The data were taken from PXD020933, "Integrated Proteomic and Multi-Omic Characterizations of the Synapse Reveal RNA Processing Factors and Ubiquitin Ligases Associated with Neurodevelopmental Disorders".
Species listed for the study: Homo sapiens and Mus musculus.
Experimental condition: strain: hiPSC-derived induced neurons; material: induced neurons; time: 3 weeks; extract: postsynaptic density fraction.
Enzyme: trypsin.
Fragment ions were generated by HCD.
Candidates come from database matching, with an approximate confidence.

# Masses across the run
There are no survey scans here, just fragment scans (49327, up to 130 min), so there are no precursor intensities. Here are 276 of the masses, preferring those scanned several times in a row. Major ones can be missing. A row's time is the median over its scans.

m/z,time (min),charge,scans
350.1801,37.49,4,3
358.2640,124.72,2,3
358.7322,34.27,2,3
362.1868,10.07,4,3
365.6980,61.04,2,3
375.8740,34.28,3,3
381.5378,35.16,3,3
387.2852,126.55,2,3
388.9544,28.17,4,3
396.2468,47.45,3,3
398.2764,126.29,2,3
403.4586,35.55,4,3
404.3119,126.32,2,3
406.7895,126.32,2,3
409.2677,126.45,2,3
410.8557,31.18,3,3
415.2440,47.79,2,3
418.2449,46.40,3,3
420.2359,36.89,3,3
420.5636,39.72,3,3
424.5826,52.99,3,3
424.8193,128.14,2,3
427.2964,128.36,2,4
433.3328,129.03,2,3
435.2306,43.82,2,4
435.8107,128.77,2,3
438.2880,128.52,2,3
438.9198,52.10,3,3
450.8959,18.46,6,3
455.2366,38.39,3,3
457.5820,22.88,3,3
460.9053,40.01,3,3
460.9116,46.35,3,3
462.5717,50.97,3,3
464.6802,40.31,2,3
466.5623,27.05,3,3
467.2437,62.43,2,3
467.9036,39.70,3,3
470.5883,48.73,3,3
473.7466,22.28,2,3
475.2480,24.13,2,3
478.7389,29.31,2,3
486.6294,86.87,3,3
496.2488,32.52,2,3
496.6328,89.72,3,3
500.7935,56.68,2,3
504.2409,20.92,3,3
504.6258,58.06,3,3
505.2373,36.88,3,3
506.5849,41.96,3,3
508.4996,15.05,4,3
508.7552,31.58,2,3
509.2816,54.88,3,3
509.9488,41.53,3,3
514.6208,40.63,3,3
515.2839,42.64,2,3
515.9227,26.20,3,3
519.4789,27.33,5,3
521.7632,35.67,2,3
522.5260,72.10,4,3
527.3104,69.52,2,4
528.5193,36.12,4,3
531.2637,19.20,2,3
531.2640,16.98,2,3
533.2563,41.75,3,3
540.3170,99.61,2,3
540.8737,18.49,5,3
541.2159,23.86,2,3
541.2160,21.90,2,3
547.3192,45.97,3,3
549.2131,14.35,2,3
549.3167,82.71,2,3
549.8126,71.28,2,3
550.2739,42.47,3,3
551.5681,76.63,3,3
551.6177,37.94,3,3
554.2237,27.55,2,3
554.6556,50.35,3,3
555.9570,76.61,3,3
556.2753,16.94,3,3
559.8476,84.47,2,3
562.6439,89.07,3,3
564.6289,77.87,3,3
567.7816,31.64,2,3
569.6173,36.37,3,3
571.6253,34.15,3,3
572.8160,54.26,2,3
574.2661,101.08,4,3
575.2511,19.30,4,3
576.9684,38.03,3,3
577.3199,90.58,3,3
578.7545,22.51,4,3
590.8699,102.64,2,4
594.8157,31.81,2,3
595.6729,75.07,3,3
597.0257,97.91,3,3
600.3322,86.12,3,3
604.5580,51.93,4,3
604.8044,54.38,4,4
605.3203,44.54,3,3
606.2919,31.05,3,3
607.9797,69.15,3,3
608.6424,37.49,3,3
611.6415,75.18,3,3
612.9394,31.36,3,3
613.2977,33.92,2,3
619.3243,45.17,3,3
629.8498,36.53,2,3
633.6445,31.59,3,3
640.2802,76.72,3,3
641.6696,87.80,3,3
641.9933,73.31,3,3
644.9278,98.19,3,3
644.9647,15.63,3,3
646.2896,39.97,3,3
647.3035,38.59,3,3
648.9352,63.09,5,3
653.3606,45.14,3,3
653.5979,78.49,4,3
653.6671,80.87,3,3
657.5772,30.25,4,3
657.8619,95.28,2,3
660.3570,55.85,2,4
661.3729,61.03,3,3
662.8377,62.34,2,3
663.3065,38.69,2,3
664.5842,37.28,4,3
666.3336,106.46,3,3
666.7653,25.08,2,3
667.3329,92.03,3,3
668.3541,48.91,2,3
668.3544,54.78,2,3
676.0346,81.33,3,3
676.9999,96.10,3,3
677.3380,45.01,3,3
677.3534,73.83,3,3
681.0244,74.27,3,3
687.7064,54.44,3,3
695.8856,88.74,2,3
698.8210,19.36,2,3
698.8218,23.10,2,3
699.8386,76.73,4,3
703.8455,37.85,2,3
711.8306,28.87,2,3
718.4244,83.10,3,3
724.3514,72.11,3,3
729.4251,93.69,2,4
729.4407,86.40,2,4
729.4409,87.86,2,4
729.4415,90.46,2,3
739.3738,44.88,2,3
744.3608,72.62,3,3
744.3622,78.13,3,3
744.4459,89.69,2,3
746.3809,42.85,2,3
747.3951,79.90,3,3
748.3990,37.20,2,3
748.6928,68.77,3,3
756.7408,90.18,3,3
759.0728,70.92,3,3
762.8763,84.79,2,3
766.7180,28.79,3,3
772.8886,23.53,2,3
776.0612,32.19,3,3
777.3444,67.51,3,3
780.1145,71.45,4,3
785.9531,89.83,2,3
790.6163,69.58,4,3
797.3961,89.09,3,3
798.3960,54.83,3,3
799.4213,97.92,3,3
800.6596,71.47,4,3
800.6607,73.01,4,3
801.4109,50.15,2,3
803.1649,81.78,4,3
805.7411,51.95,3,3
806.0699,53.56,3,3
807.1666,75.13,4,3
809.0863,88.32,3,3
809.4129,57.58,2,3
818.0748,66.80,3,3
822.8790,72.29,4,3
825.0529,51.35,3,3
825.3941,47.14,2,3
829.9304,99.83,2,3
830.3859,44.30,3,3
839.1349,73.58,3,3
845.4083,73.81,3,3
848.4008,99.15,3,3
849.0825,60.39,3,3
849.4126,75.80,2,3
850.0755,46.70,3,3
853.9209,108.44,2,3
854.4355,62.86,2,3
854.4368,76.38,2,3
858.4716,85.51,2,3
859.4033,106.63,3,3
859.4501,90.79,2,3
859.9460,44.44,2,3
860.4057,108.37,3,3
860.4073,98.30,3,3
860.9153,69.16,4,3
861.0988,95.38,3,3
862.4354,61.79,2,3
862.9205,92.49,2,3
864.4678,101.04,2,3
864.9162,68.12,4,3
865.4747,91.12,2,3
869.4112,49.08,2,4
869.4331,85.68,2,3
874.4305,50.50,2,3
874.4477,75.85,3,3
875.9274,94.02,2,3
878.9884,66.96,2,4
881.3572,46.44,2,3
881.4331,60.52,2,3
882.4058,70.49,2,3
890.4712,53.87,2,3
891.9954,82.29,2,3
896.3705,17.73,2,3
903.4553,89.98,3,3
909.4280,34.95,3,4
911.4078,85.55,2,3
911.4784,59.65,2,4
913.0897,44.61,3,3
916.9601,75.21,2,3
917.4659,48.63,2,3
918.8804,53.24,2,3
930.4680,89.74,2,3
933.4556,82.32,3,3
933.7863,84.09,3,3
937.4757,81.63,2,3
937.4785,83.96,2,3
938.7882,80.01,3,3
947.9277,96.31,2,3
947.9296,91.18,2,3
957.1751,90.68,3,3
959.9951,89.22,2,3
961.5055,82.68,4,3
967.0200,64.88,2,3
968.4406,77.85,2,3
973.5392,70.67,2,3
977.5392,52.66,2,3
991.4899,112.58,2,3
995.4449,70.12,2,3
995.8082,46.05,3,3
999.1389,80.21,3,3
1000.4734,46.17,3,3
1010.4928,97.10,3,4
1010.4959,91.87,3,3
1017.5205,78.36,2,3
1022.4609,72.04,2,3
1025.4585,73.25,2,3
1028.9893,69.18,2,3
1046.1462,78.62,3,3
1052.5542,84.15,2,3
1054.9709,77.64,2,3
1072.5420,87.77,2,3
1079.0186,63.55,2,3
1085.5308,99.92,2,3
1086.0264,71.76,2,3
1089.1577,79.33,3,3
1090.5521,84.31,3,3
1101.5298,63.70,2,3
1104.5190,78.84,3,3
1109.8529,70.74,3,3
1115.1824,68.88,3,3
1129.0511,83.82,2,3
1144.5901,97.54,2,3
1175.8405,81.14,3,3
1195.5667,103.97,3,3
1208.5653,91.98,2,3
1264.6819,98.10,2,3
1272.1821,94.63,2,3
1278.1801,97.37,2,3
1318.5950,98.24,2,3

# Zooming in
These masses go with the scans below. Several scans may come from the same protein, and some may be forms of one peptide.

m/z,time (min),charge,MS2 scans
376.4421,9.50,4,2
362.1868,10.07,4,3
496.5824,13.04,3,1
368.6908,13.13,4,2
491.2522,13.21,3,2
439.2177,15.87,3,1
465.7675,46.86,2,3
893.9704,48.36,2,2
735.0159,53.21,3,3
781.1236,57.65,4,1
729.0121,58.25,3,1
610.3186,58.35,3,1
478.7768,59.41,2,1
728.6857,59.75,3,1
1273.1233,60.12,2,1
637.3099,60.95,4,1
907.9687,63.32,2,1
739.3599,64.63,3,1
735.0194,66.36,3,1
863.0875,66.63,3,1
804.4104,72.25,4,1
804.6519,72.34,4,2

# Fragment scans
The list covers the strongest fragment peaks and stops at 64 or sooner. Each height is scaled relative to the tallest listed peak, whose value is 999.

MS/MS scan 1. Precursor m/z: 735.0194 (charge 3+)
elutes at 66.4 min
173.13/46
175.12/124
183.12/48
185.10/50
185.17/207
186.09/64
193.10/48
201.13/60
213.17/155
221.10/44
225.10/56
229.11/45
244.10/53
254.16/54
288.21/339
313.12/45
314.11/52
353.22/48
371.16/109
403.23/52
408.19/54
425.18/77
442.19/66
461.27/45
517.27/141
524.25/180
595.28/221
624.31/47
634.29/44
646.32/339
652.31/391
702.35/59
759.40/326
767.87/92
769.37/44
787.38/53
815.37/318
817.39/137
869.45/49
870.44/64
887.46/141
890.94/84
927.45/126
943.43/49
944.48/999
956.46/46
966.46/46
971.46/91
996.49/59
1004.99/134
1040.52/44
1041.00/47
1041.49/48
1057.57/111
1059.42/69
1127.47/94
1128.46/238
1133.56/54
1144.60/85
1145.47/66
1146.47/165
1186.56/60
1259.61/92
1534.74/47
Best hit: HSAEVAGYQDSIGQLENDLR picked at isotope +1 - good
Interpreted peaks:
y(3) 403.23
y(4) 517.27
y(5) 646.32
y(6) 759.40
y(7) 887.46
y(8) 944.48
y(9) 1057.57
y(10) 1144.60
b(4) 425.18
b(5) 524.25
b(6) 595.28
b(7) 652.31
b(8) 815.37
b(9) 943.43
y(7)-H2O 869.45
y(7)-NH3 870.44
y(8)-NH3 927.45
b(7)-H2O 634.29
b(11)-H2O 1127.47
b(11)-NH3 1128.46
a(7) 624.31
a(8) 787.38

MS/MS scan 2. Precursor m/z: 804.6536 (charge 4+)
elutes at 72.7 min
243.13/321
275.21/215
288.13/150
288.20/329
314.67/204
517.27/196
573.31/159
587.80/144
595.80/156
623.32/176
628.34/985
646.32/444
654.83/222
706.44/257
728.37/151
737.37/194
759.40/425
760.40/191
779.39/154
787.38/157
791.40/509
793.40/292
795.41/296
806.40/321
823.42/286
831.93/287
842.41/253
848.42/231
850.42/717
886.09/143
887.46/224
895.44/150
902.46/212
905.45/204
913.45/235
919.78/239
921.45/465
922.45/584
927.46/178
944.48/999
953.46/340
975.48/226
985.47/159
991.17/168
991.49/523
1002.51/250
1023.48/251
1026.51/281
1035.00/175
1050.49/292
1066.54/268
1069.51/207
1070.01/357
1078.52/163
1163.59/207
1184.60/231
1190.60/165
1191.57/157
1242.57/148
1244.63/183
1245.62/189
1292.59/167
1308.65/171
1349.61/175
Best hit: QILELEERHSAEVAGYQDSIGQLENDLR picked at isotope +3 - good
Interpreted peaks:
y(2) 288.20
y(4) 517.27
y(5) 646.32
y(6) 759.40
y(7) 887.46
y(8) 944.48
y(25)+++ 953.46
b(15)++ 831.93
b(16)++ 913.45
b(18)++ 1035.00
b(19)++ 1078.52
y(8)-NH3 927.46
b(15)-NH3++ 823.42
b(19)-H2O++ 1069.51
b(19)-NH3++ 1070.01

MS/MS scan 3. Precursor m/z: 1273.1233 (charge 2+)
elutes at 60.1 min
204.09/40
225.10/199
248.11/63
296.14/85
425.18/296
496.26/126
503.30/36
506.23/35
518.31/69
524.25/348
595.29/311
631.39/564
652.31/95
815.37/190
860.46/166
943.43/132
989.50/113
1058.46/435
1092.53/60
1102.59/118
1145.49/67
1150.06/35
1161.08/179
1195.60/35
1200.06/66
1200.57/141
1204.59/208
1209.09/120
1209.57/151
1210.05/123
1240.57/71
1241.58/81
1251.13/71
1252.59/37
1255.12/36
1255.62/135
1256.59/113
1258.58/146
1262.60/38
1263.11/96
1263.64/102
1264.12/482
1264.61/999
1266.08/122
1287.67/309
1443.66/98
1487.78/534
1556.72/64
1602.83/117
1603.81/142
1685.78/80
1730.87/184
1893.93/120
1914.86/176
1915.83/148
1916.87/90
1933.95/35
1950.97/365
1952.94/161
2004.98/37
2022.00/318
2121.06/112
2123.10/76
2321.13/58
Best hit: HSAEVAGYQDSIGQLENDLRNTK - firm
Interpreted peaks:
y(4) 518.31
y(5) 631.39
y(7) 860.46
y(8) 989.50
y(9) 1102.59
y(11) 1287.67
y(13) 1487.78
y(14) 1602.83
y(15) 1730.87
y(16) 1893.93
y(17) 1950.97
y(18) 2022.00
y(19) 2121.06
y(21) 2321.13
y(21)++ 1161.08
y(22)++ 1204.59
b(2) 225.10
b(3) 296.14
b(4) 425.18
b(5) 524.25
b(6) 595.29
b(7) 652.31
b(8) 815.37
b(9) 943.43
b(10) 1058.46
b(11) 1145.49
b(12) 1258.58
b(14) 1443.66
b(15) 1556.72
b(16) 1685.78
b(18) 1914.86
b(20)++ 1092.53
b(22)++ 1200.06
y(17)-NH3 1933.95
y(18)-NH3 2004.98
y(22)-H2O++ 1195.60
b(5)-H2O 506.23
b(12)-H2O 1240.57
a(5) 496.26
p-H2O++ 1264.12
p-NH3++ 1264.61
b(22)++ 13C 1200.57
b(12)-H2O 13C 1241.58

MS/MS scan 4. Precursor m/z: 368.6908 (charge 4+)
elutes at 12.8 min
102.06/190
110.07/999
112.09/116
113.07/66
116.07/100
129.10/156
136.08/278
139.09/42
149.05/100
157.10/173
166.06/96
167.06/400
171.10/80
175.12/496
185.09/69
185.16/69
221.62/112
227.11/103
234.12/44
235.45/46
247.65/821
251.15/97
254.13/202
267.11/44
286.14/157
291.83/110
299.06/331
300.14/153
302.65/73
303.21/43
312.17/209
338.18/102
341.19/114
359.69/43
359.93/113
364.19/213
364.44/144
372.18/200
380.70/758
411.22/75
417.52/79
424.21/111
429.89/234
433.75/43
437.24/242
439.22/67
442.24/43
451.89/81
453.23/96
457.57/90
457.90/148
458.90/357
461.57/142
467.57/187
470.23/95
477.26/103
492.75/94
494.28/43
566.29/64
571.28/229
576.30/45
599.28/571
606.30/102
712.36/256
Best hit: [Delta:H(2)C(2)]-ASREEIHEYRR - good
Interpreted peaks:
y(1) 175.12
y(3) 494.28
y(3)++ 247.65
y(4)++ 312.17
y(5)++ 380.70
y(5)+++ 254.13
y(6)++ 437.24
y(6)+++ 291.83
y(8)++ 566.29
y(9)+++ 429.89
y(10)+++ 458.90
b(2) 185.09
b(3) 341.19
b(3)++ 171.10
b(4) 470.23
b(5) 599.28
b(5)++ 300.14
b(6) 712.36
y(3)-NH3 477.26
y(4)-NH3 606.30
y(5)-NH3++ 372.18
y(7)-H2O++ 492.75
a(2) 157.10
a(4) 442.24
a(5) 571.28
p-H2O++++ 364.19
p-NH3++++ 364.44
internal-IH 251.15
internal-HE 267.11
immonium E 102.06
immonium H 110.07
immonium R-NH3 112.09
immonium Y 136.08

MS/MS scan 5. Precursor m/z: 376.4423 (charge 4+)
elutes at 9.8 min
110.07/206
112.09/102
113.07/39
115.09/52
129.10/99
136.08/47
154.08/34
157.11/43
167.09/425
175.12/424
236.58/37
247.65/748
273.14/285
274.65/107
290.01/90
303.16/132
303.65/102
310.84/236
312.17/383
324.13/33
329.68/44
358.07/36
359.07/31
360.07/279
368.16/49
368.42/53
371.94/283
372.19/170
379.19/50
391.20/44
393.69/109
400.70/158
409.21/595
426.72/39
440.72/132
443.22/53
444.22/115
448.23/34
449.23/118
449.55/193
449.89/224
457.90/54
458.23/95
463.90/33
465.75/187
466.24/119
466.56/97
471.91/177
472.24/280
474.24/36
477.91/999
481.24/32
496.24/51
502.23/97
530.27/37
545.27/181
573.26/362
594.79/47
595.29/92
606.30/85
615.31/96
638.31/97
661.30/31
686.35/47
Relative to scan 4, this peptide measures about 31.01 Da heavier. The peaks in common include that scan's y(1), y(3)++ and y(4)++.
Best hit: ASREEIH[Carbamidomethyl]EYRR - good
Interpreted peaks:
y(1) 175.12
y(3)++ 247.65
y(4)++ 312.17
y(5)++ 409.21
y(5)+++ 273.14
y(6)++ 465.75
y(6)+++ 310.84
y(7)++ 530.27
y(8)++ 594.79
y(10)+++ 477.91
b(4) 444.22
b(5) 573.26
b(6) 686.35
b(7)++ 440.72
y(1)-H2O 157.11
y(4)-NH3 606.30
y(4)-H2O++ 303.16
y(4)-NH3++ 303.65
y(5)-NH3++ 400.70
a(5) 545.27
p-H2O++++ 371.94
p-NH3++++ 372.19
internal-H[Carbamidomethyl]E 324.13
internal-SREE 502.23
immonium H 110.07
immonium R-NH3 112.09
immonium Y 136.08

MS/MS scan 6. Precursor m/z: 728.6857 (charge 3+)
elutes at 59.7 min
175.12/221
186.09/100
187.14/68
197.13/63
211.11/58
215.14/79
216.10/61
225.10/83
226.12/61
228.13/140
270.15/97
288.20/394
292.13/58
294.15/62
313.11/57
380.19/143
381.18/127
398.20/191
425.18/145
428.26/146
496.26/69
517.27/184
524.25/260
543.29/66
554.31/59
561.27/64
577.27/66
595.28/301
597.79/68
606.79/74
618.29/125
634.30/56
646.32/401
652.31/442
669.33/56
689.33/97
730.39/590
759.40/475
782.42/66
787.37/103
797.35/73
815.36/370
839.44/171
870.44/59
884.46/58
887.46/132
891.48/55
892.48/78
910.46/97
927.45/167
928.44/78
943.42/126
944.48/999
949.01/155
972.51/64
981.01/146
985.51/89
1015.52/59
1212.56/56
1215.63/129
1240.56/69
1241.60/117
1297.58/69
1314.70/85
Against scan 3, the neutral mass is about 361.20 Da lighter. Recurring here: that scan's b(2), b(4), b(5), b(6), b(7), b(8) and b(9).
Best hit: HSAEVAGYQD[Dehydrated]SIGQLENDLR - fair; alternatively HSAEVAGYQDS[Dehydrated]IGQLENDLR - speculative
Interpreted peaks, taking the likeliest candidate:
y(1) 175.12
y(2) 288.20
y(4) 517.27
y(5) 646.32
y(6) 759.40
y(7) 887.46
y(8) 944.48
y(11) 1241.60
b(2) 225.10
b(4) 425.18
b(5) 524.25
b(6) 595.28
b(7) 652.31
b(8) 815.36
b(9) 943.42
b(12) 1240.56
b(13) 1297.58
y(7)-NH3 870.44
y(8)-NH3 927.45
b(6)-H2O 577.27
b(7)-H2O 634.30
a(8) 787.37
a(12) 1212.56
internal-GQ 186.09
internal-VAG 228.13
internal-YQ 292.13
internal-QD[Dehydrated]S 313.11

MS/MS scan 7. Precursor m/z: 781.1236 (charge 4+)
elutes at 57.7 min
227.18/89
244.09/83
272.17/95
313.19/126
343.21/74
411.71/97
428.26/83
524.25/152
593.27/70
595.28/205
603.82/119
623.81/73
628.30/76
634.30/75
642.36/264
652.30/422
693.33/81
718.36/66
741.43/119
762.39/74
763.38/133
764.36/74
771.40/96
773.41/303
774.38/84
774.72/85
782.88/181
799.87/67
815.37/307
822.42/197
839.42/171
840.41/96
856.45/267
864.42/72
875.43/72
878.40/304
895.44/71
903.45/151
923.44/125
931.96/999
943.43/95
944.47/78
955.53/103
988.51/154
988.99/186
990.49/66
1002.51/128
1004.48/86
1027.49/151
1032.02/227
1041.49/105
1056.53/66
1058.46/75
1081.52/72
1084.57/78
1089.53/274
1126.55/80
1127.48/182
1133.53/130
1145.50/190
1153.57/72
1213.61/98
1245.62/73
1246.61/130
Best hit: HSAEVAGYQDSIGQLENDLRN[Deamidated]TKSEMAR picked at isotope +1 - good
Interpreted peaks:
y(5) 593.27
y(7) 822.42
y(7)++ 411.71
y(10)++ 603.82
y(12)++ 718.36
y(13)++ 782.88
y(14)++ 839.42
y(15)++ 903.45
y(16)++ 931.96
y(17)++ 988.51
y(18)++ 1032.02
y(19)++ 1089.53
y(20)++ 1153.57
b(5) 524.25
b(6) 595.28
b(7) 652.30
b(8) 815.37
b(9) 943.43
b(10) 1058.46
b(11) 1145.50
y(16)-NH3++ 923.44
b(7)-H2O 634.30
b(11)-H2O 1127.48
internal-QD 244.09

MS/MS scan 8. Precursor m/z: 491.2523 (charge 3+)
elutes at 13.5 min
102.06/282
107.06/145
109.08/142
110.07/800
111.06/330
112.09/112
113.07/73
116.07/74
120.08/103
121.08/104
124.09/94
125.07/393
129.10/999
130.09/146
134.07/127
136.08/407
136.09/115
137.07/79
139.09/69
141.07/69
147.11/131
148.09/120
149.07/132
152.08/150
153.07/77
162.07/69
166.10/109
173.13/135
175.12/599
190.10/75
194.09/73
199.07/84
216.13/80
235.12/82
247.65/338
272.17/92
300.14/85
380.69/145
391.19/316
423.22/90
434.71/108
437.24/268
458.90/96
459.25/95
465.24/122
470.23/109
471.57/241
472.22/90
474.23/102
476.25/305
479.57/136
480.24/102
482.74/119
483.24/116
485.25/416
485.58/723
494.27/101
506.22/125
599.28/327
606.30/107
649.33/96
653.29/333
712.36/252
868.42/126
Same neutral mass as scan 4, in a different charge state. The peaks in common include that scan's b(5), b(5)++, b(6), y(1), y(3)++, y(5)++, y(6)++ and y(10)+++.
Best hit: [Delta:H(2)C(2)]-ASREEIHEYRR - tentative
Interpreted peaks:
y(1) 175.12
y(3)++ 247.65
y(5)++ 380.69
y(6)++ 437.24
y(10)+++ 458.90
b(4) 470.23
b(5) 599.28
b(5)++ 300.14
b(6) 712.36
b(10)++ 649.33
y(4)-NH3 606.30
p-H2O+++ 485.25
p-NH3+++ 485.58
immonium E 102.06
immonium H 110.07
immonium R-NH3 112.09
immonium Y 136.08

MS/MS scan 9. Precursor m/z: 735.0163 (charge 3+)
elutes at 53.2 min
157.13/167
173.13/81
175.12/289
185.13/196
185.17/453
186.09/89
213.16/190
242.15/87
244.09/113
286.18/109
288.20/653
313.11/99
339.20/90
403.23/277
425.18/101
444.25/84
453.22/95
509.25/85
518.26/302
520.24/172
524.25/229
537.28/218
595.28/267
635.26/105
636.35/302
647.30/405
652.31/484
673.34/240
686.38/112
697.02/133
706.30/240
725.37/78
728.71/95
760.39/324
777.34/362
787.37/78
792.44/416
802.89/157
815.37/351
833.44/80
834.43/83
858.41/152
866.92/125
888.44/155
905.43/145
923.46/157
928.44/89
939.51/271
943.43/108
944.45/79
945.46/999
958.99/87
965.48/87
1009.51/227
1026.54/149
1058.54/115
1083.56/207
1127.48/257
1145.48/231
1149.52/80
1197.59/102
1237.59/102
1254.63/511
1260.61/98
Against scan 3, this peptide measures about 342.20 Da lighter. The peaks in common include scan 3's b(4), b(5), b(6), b(7), b(8), b(9) and b(11). Moved by the same mass: that scan's y(7) to 518.26 (y(4) here), y(8) to 647.30 (y(5) here), y(9) to 760.39 (y(6) here), y(11) to 945.46 (y(8) here), y(14) to 1260.61 (y(11) here).
Best hit: HSAEVAGYQDSIGQLEN[Deamidated]DLR - firm
Interpreted peaks:
y(1) 175.12
y(2) 288.20
y(3) 403.23
y(4) 518.26
y(5) 647.30
y(6) 760.39
y(7) 888.44
y(8) 945.46
y(9) 1058.54
y(11) 1260.61
b(4) 425.18
b(5) 524.25
b(6) 595.28
b(7) 652.31
b(8) 815.37
b(9) 943.43
b(11) 1145.48
y(8)-NH3 928.44
b(11)-H2O 1127.48
a(8) 787.37
internal-GQ 186.09
internal-QL 242.15
internal-QD 244.09

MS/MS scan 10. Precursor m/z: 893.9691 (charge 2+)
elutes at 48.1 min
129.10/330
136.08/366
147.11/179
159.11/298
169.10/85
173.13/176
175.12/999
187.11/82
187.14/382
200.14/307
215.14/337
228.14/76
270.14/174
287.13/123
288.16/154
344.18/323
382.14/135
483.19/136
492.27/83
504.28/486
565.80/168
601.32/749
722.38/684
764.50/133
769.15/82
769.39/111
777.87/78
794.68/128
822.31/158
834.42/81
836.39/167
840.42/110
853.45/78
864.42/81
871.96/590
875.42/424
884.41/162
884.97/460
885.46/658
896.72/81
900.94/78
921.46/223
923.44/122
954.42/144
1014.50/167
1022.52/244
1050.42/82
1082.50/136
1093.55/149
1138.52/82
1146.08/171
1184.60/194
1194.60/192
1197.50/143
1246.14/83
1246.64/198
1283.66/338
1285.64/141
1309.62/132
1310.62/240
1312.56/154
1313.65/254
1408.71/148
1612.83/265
Best hit: TIEIEGLRGANESLER - good
Interpreted peaks:
y(1) 175.12
y(4) 504.28
y(8) 875.42
y(11)++ 601.32
y(13)++ 722.38
b(2) 215.14
b(3) 344.18
b(12) 1283.66
b(15) 1612.83
y(2)-NH3 287.13
y(9)-NH3 1014.50
y(11)-NH3 1184.60
y(12)-NH3 1313.65
a(2) 187.14
p-H2O++ 884.97
p-NH3++ 885.46

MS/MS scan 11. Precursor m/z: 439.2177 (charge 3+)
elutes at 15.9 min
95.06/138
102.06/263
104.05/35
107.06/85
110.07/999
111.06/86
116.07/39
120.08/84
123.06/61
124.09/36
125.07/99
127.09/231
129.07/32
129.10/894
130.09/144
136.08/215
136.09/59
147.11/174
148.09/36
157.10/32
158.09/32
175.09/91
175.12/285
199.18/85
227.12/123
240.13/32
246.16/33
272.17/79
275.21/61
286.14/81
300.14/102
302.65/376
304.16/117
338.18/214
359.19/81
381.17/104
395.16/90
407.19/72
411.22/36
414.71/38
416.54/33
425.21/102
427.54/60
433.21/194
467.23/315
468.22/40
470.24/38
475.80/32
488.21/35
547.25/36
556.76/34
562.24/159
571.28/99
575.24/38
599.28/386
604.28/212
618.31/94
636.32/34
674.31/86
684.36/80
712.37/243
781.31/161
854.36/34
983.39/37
Against scan 4, this peptide measures about 156.10 Da lighter. Shared peaks include scan 4's b(4), b(5), b(5)++, b(6) and y(1). Shifted by that mass, divided by the ion's charge: that scan's y(3) to 338.18 (y(2) here), y(5)++ to 302.65 (y(4)++ here), y(6)++ to 359.19 (y(5)++ here).
Best hit: [Delta:H(2)C(2)]-ASREEIHEYR - fair
Interpreted peaks:
y(1) 175.12
y(2) 338.18
y(3) 467.23
y(4) 604.28
y(4)++ 302.65
y(5)++ 359.19
b(4) 470.24
b(5) 599.28
b(5)++ 300.14
b(6) 712.37
b(7)++ 425.21
y(1)-NH3 158.09
y(6)-H2O++ 414.71
a(2) 157.10
a(5) 571.28
p-H2O+++ 433.21
immonium E 102.06
immonium H 110.07
immonium Y 136.08

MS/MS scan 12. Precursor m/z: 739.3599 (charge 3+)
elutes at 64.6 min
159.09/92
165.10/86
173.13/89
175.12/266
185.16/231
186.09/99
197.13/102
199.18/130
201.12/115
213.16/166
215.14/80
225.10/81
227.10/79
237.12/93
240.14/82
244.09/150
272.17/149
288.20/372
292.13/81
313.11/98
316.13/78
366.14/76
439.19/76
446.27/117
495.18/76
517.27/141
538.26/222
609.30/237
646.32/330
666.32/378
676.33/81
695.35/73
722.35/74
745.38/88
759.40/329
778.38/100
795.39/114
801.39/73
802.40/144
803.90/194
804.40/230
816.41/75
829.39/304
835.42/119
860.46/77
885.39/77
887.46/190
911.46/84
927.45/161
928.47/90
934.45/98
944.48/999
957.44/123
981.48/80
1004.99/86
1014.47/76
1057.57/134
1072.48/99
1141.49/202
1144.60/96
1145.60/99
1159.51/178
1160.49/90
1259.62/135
Best hit: HSAE[Methyl]VAGYQDSIGQLENDLR - good
Interpreted peaks:
y(1) 175.12
y(2) 288.20
y(4) 517.27
y(5) 646.32
y(6) 759.40
y(7) 887.46
y(8) 944.48
y(9) 1057.57
y(10) 1144.60
y(11) 1259.62
b(2) 225.10
b(4) 439.19
b(5) 538.26
b(6) 609.30
b(7) 666.32
b(8) 829.39
b(9) 957.44
b(10) 1072.48
b(11) 1159.51
y(8)-NH3 927.45
y(14)-H2O++ 795.39
b(11)-H2O 1141.49
a(8) 801.39
internal-SI-CO 173.13
internal-GQ 186.09
internal-SI 201.12
internal-QD 244.09
internal-YQ 292.13
y(10) 13C 1145.60

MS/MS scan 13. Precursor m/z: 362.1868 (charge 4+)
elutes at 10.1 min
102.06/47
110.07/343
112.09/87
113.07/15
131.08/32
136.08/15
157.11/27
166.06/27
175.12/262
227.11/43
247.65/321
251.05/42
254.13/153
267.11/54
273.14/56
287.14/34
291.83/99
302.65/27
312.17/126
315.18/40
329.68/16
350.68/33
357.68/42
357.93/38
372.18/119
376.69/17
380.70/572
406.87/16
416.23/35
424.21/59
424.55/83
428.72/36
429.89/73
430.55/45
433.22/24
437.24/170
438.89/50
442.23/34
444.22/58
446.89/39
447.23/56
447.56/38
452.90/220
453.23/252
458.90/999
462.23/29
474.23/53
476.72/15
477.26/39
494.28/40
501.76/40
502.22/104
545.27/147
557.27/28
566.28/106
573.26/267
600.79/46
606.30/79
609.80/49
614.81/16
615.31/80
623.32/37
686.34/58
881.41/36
Against scan 5, this peptide measures about 57.02 Da lighter. Recurring here: scan 5's b(4), b(5), b(6), y(1), y(3)++ and y(4)++. Moved by the same mass, divided by the ion's charge: scan 5's y(5)++ to 380.70, y(5)+++ to 254.13, y(6)++ to 437.24, y(6)+++ to 291.83, y(7)++ to 501.76.
Best hit: ASREEIHEYRR - firm
Interpreted peaks:
y(1) 175.12
y(3) 494.28
y(3)++ 247.65
y(4) 623.32
y(4)++ 312.17
y(5)++ 380.70
y(5)+++ 254.13
y(6)++ 437.24
y(6)+++ 291.83
y(7)++ 501.76
y(8)++ 566.28
y(9)+++ 429.89
y(10)+++ 458.90
b(3) 315.18
b(4) 444.22
b(5) 573.26
b(5)++ 287.14
b(6) 686.34
y(1)-H2O 157.11
y(3)-NH3 477.26
y(4)-NH3 606.30
y(5)-NH3++ 372.18
y(6)-NH3++ 428.72
y(8)-H2O++ 557.27
a(2) 131.08
a(4) 416.23
a(5) 545.27
p-H2O++++ 357.68
p-NH3++++ 357.93
internal-HE 267.11
internal-SREE 502.22
immonium E 102.06
immonium H 110.07
immonium R-NH3 112.09
immonium Y 136.08

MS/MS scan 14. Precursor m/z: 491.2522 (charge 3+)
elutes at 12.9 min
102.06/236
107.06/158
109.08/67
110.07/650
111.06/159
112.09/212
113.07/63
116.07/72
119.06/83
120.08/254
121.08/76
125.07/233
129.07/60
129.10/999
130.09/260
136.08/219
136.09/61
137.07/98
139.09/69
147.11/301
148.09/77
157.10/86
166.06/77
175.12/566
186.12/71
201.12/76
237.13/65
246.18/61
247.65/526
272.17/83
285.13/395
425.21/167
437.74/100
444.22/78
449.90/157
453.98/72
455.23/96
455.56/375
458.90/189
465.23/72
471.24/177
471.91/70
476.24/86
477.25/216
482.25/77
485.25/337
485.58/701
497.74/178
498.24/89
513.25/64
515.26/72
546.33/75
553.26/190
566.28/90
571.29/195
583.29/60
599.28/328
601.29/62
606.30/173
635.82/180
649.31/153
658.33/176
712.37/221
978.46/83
Same neutral mass as scan 4, at another charge and at about the same time. Recurring here: scan 4's b(5), b(6), y(1), y(3)++, y(8)++ and y(10)+++.
Best hit: [Delta:H(2)C(2)]-ASREEIHEYRR - fair
Interpreted peaks:
y(1) 175.12
y(3)++ 247.65
y(8)++ 566.28
y(10)+++ 458.90
b(5) 599.28
b(6) 712.37
b(7)++ 425.21
b(8) 978.46
b(10)++ 649.31
y(3)-NH3 477.25
y(4)-NH3 606.30
y(9)-NH3++ 635.82
a(2) 157.10
a(5) 571.29
p-H2O+++ 485.25
p-NH3+++ 485.58
immonium E 102.06
immonium H 110.07
immonium R-NH3 112.09
immonium Y 136.08

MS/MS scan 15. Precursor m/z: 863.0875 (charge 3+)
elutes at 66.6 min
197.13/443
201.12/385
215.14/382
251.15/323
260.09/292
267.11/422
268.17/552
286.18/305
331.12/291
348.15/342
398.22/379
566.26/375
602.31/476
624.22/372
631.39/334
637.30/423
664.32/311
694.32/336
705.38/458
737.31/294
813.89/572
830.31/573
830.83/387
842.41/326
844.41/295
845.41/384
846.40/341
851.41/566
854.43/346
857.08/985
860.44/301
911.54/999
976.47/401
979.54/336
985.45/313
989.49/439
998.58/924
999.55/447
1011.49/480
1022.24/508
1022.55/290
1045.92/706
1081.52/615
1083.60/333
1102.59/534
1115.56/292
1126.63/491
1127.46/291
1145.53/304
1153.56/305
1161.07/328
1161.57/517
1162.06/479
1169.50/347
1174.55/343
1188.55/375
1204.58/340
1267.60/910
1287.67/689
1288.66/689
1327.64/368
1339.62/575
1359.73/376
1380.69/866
Best hit: unknown

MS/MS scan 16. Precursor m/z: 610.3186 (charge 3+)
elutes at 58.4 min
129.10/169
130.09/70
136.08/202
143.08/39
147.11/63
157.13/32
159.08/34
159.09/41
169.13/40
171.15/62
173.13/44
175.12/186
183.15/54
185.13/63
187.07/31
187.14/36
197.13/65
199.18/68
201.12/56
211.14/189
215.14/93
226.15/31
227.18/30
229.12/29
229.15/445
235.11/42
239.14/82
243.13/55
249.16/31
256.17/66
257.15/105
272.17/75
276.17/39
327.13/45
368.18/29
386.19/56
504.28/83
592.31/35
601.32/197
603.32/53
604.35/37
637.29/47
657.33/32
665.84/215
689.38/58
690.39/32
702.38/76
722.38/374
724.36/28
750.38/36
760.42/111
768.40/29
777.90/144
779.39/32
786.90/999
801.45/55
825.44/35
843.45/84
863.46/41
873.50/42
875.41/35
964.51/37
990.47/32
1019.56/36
Against scan 10, the neutral mass is about 42.01 Da heavier. The peaks in common include scan 10's y(1), y(4), y(11)++ and y(13)++. Shifted by that mass: that scan's b(2) to 257.15, b(3) to 386.19.
Best hit: [Acetyl]-TIEIEGLRGANESLER - fair
Interpreted peaks:
y(1) 175.12
y(4) 504.28
y(11)++ 601.32
y(12)++ 665.84
y(13)++ 722.38
y(14)++ 786.90
y(15)++ 843.45
b(2) 257.15
b(3) 386.19
y(11)-H2O++ 592.31
y(12)-NH3++ 657.33
y(14)-H2O++ 777.90
b(2)-H2O 239.14
b(3)-H2O 368.18
a(2) 229.15
internal-EG-CO 159.08
internal-SL-CO 173.13
internal-EG 187.07
internal-SL 201.12
internal-IE-CO 215.14
internal-IE 243.13

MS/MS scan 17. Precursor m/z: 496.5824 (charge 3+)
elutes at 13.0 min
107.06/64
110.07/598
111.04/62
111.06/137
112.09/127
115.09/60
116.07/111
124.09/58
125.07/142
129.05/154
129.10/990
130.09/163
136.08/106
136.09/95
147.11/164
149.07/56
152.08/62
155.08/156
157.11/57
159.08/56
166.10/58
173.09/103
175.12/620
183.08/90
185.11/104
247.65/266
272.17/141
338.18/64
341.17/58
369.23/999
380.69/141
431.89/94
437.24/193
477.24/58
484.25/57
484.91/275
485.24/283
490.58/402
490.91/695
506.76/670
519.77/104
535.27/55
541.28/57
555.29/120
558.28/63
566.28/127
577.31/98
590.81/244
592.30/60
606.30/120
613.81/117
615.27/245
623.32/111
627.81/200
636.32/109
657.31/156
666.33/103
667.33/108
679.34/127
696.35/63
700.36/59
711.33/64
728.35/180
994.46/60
Compared with scan 13, this peptide measures about 42.01 Da heavier. The peaks in common include scan 13's y(1), y(3)++, y(4), y(5)++, y(6)++ and y(8)++. Moved by the same mass: that scan's b(5) to 615.27, b(6) to 728.35.
Best hit: [Acetyl]-ASREEIHEYRR - tentative
Interpreted peaks:
y(1) 175.12
y(3)++ 247.65
y(4) 623.32
y(5)++ 380.69
y(6)++ 437.24
y(8)++ 566.28
b(5) 615.27
b(6) 728.35
b(8) 994.46
b(10)++ 657.31
y(1)-H2O 157.11
y(4)-NH3 606.30
y(10)-NH3++ 679.34
b(2)-H2O 183.08
b(6)-NH3 711.33
a(2) 173.09
a(6) 700.36
p-H2O+++ 490.58
p-NH3+++ 490.91
immonium H 110.07
immonium R-NH3 112.09
immonium Y 136.08

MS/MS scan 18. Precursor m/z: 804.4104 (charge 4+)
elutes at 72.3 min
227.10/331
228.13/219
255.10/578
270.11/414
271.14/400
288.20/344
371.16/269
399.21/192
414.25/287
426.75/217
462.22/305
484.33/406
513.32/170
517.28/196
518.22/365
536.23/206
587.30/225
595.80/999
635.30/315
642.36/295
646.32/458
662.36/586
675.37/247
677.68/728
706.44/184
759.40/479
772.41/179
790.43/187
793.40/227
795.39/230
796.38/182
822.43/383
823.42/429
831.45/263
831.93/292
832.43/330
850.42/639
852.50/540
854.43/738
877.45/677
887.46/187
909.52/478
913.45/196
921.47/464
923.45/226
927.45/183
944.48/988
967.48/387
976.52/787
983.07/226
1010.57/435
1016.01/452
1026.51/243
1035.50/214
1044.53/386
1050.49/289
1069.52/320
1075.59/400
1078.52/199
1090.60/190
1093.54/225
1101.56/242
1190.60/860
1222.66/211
Best hit: QILELEERHSAEVAGYQDSIGQLENDLR picked at isotope +2 - good
Interpreted peaks:
y(2) 288.20
y(4) 517.28
y(5) 646.32
y(6) 759.40
y(7) 887.46
y(8) 944.48
b(15)++ 831.93
b(16)++ 913.45
b(19)++ 1078.52
y(8)-NH3 927.45
b(15)-NH3++ 823.42
b(19)-H2O++ 1069.52

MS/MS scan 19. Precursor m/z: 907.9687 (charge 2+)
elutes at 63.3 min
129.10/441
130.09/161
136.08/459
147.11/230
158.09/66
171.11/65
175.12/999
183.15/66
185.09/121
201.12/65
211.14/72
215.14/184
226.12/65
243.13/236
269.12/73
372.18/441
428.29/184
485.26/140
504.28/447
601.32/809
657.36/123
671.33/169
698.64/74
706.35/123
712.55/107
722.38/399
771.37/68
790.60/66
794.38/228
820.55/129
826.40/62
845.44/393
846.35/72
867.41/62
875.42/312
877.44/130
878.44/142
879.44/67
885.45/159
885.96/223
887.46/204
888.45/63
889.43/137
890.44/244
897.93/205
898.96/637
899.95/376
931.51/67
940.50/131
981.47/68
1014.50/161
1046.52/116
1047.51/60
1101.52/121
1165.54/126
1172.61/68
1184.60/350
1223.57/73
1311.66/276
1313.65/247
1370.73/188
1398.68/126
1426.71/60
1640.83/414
Best hit: [Formyl]-TIEIEGLRGANESLER - tentative; alternatively T[Formyl]IEIEGLRGANESLER - speculative
Interpreted peaks, taking the likeliest candidate:
y(1) 175.12
y(4) 504.28
y(8) 875.42
y(11)++ 601.32
y(13)++ 722.38
b(2) 243.13
b(3) 372.18
b(4) 485.26
b(6) 671.33
b(8) 940.50
b(12) 1311.66
b(13) 1398.68
b(15) 1640.83
y(1)-NH3 158.09
y(9)-NH3 1014.50
y(11)-NH3 1184.60
y(12)-NH3 1313.65
y(13)-NH3 1426.71
a(2) 215.14
p-H2O++ 898.96
internal-GL 171.11
internal-SL 201.12

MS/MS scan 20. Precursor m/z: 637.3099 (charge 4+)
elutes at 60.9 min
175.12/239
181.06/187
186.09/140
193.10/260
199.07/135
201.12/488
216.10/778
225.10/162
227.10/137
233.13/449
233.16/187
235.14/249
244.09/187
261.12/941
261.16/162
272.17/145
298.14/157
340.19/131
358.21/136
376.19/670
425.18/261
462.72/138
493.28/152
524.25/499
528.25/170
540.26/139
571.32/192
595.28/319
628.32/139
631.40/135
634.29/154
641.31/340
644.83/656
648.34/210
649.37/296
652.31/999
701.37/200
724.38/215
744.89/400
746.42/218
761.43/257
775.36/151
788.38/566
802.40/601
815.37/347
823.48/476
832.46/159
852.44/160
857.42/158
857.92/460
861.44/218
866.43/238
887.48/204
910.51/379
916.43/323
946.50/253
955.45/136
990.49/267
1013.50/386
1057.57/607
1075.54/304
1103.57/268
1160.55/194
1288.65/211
Compared with scan 3, this peptide measures about 0.98 Da heavier. The peaks in common include that scan's b(2), b(4), b(5), b(6), b(7) and b(8). Shifted by that mass: scan 3's y(7) to 861.44, y(8) to 990.49, y(9) to 1103.57, y(11) to 1288.65.
Best hit: HSAEVAGYQDSIGQLEN[Deamidated]DLRNTK - good; alternatively HSAEVAGYQDSIGQLENDLRN[Deamidated]TK - speculative
Interpreted peaks, taking the likeliest candidate:
y(6) 746.42
y(7) 861.44
y(8) 990.49
y(9) 1103.57
y(11) 1288.65
y(11)++ 644.83
y(12)++ 701.37
y(13)++ 744.89
y(14)++ 802.40
y(15)++ 866.43
b(2) 225.10
b(4) 425.18
b(5) 524.25
b(6) 595.28
b(6)++ 298.14
b(7) 652.31
b(8) 815.37
y(15)-H2O++ 857.42
y(15)-NH3++ 857.92
b(7)-H2O 634.29

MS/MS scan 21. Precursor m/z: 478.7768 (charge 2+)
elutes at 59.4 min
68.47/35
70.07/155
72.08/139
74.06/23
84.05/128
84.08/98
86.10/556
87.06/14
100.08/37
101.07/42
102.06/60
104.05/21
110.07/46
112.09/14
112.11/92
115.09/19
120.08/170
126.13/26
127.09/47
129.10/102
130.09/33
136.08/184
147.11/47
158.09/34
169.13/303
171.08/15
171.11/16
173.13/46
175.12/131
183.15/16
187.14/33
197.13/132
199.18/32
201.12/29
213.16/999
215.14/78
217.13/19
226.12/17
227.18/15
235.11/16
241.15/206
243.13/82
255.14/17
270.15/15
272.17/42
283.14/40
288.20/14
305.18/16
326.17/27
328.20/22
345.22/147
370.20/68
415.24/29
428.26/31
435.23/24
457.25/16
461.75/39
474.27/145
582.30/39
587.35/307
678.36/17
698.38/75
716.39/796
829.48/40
Best hit: [Delta:H(2)C(2)]-TIEIEGLR - good
Interpreted peaks:
y(1) 175.12
y(2) 288.20
y(3) 345.22
y(4) 474.27
y(5) 587.35
y(6) 716.39
y(7) 829.48
y(7)++ 415.24
b(2) 241.15
b(3) 370.20
y(1)-NH3 158.09
y(3)-NH3 328.20
y(6)-H2O 698.38
a(1) 100.08
a(2) 213.16
internal-GL 171.11
internal-IE-CO 215.14
internal-IE 243.13
immonium T 74.06
immonium E-H2O 84.05
immonium L/I 86.10
immonium E 102.06
immonium R-NH3 112.09

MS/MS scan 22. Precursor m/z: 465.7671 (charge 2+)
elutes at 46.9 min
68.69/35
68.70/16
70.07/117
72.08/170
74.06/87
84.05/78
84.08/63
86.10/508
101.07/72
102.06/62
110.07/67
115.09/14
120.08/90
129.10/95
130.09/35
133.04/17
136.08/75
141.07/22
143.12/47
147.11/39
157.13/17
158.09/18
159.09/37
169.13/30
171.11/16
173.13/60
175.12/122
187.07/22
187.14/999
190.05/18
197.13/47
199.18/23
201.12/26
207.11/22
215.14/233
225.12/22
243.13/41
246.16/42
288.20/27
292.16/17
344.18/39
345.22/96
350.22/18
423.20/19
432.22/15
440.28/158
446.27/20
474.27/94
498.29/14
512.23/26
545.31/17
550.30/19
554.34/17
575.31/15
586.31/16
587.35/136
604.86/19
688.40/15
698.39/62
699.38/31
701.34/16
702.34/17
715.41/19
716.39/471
Relative to scan 21, the neutral mass is about 26.02 Da lighter. Shared peaks include that scan's y(1), y(2), y(3), y(4), y(5) and y(6). Shifted by that mass: scan 21's b(2) to 215.14, b(3) to 344.18.
Best hit: TIEIEGLR - firm
Interpreted peaks:
y(1) 175.12
y(2) 288.20
y(3) 345.22
y(4) 474.27
y(5) 587.35
y(6) 716.39
b(2) 215.14
b(3) 344.18
b(5) 586.31
y(1)-NH3 158.09
y(6)-H2O 698.39
b(2)-H2O 197.13
a(1) 74.06
a(2) 187.14
internal-GL-CO 143.12
internal-GL 171.11
internal-EG 187.07
internal-IE-H2O 225.12
internal-IE 243.13
immonium E-H2O 84.05
immonium L/I 86.10
immonium E 102.06

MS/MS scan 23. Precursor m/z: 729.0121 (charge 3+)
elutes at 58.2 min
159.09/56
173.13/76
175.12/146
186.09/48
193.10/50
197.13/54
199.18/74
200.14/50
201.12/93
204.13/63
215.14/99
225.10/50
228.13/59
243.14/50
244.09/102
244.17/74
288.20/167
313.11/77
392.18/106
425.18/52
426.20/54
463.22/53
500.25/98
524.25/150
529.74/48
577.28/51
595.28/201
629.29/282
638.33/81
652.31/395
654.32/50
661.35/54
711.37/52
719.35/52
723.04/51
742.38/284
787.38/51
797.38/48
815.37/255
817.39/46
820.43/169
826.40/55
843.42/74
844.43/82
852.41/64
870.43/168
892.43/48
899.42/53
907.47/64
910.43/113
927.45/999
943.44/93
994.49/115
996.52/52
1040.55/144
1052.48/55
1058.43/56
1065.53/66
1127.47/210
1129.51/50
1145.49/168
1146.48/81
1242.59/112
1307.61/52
Compared with scan 9, this peptide measures about 18.01 Da lighter. The peaks in common include scan 9's b(5), b(6), b(7), b(8), b(9), b(11), y(1) and y(2). Shifted by that mass: scan 9's y(4) to 500.25, y(5) to 629.29, y(6) to 742.38, y(7) to 870.43, y(8) to 927.45.
Best hit: HSAEVAGYQDSIGQLEN[Ammonia-loss]DLR - fair
Interpreted peaks:
y(1) 175.12
y(2) 288.20
y(4) 500.25
y(5) 629.29
y(6) 742.38
y(7) 870.43
y(8) 927.45
y(9) 1040.55
y(11) 1242.59
b(2) 225.10
b(4) 425.18
b(5) 524.25
b(6) 595.28
b(7) 652.31
b(8) 815.37
b(9) 943.44
b(10)++ 529.74
b(11) 1145.49
y(8)-NH3 910.43
b(6)-H2O 577.28
b(9)-H2O++ 463.22
b(11)-H2O 1127.47
internal-SI-CO 173.13
internal-GQ 186.09
internal-SI 201.12
internal-LE-CO 215.14
internal-VAG 228.13
internal-LE 243.14
internal-QD 244.09

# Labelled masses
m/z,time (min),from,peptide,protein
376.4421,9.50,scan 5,ASREEIH[Carbamidomethyl]EYRR,INA
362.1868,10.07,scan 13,ASREEIHEYRR,INA
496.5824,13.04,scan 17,[Acetyl]-ASREEIHEYRR (uncertain),"INA, if the peptide is right"
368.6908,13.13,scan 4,[Delta:H(2)C(2)]-ASREEIHEYRR,INA
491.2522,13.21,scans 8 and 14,[Delta:H(2)C(2)]-ASREEIHEYRR (uncertain),"INA, if the peptide is right"
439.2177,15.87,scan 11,[Delta:H(2)C(2)]-ASREEIHEYR (uncertain),"INA, if the peptide is right"
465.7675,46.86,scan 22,TIEIEGLR,INA
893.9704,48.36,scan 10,TIEIEGLRGANESLER,INA
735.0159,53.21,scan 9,HSAEVAGYQDSIGQLEN[Deamidated]DLR,INA
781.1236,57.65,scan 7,HSAEVAGYQDSIGQLENDLRN[Deamidated]TKSEMAR picked at isotope +1,INA
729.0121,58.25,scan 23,HSAEVAGYQDSIGQLEN[Ammonia-loss]DLR (uncertain),"INA, if the peptide is right"
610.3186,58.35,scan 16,[Acetyl]-TIEIEGLRGANESLER (uncertain),"INA, if the peptide is right"
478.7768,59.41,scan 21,[Delta:H(2)C(2)]-TIEIEGLR,INA
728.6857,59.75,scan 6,HSAEVAGYQD[Dehydrated]SIGQLENDLR (site uncertain),INA
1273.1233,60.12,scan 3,HSAEVAGYQDSIGQLENDLRNTK,INA
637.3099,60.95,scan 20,HSAEVAGYQDSIGQLEN[Deamidated]DLRNTK (site uncertain),INA
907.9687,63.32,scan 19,[Formyl]-TIEIEGLRGANESLER (only a guess),"INA, if the peptide is right"
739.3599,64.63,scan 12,HSAE[Methyl]VAGYQDSIGQLENDLR,INA
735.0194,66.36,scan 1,HSAEVAGYQDSIGQLENDLR picked at isotope +1,INA
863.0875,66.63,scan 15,not assigned,-
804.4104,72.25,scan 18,QILELEERHSAEVAGYQDSIGQLENDLR picked at isotope +2,INA
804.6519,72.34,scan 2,QILELEERHSAEVAGYQDSIGQLENDLR picked at isotope +3,INA

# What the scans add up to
- Scans 1, 2, 3, 4, 5, 6, 7, 9, 10, 12, 13, 18, 20, 21 and 22: 7 peptides of Alpha-internexin (INA, Q16352). These scans cover residues 307-317 and 323-374 of its 499 residues. Scans 8, 11, 14, 16, 17, 19 and 23 may belong here too.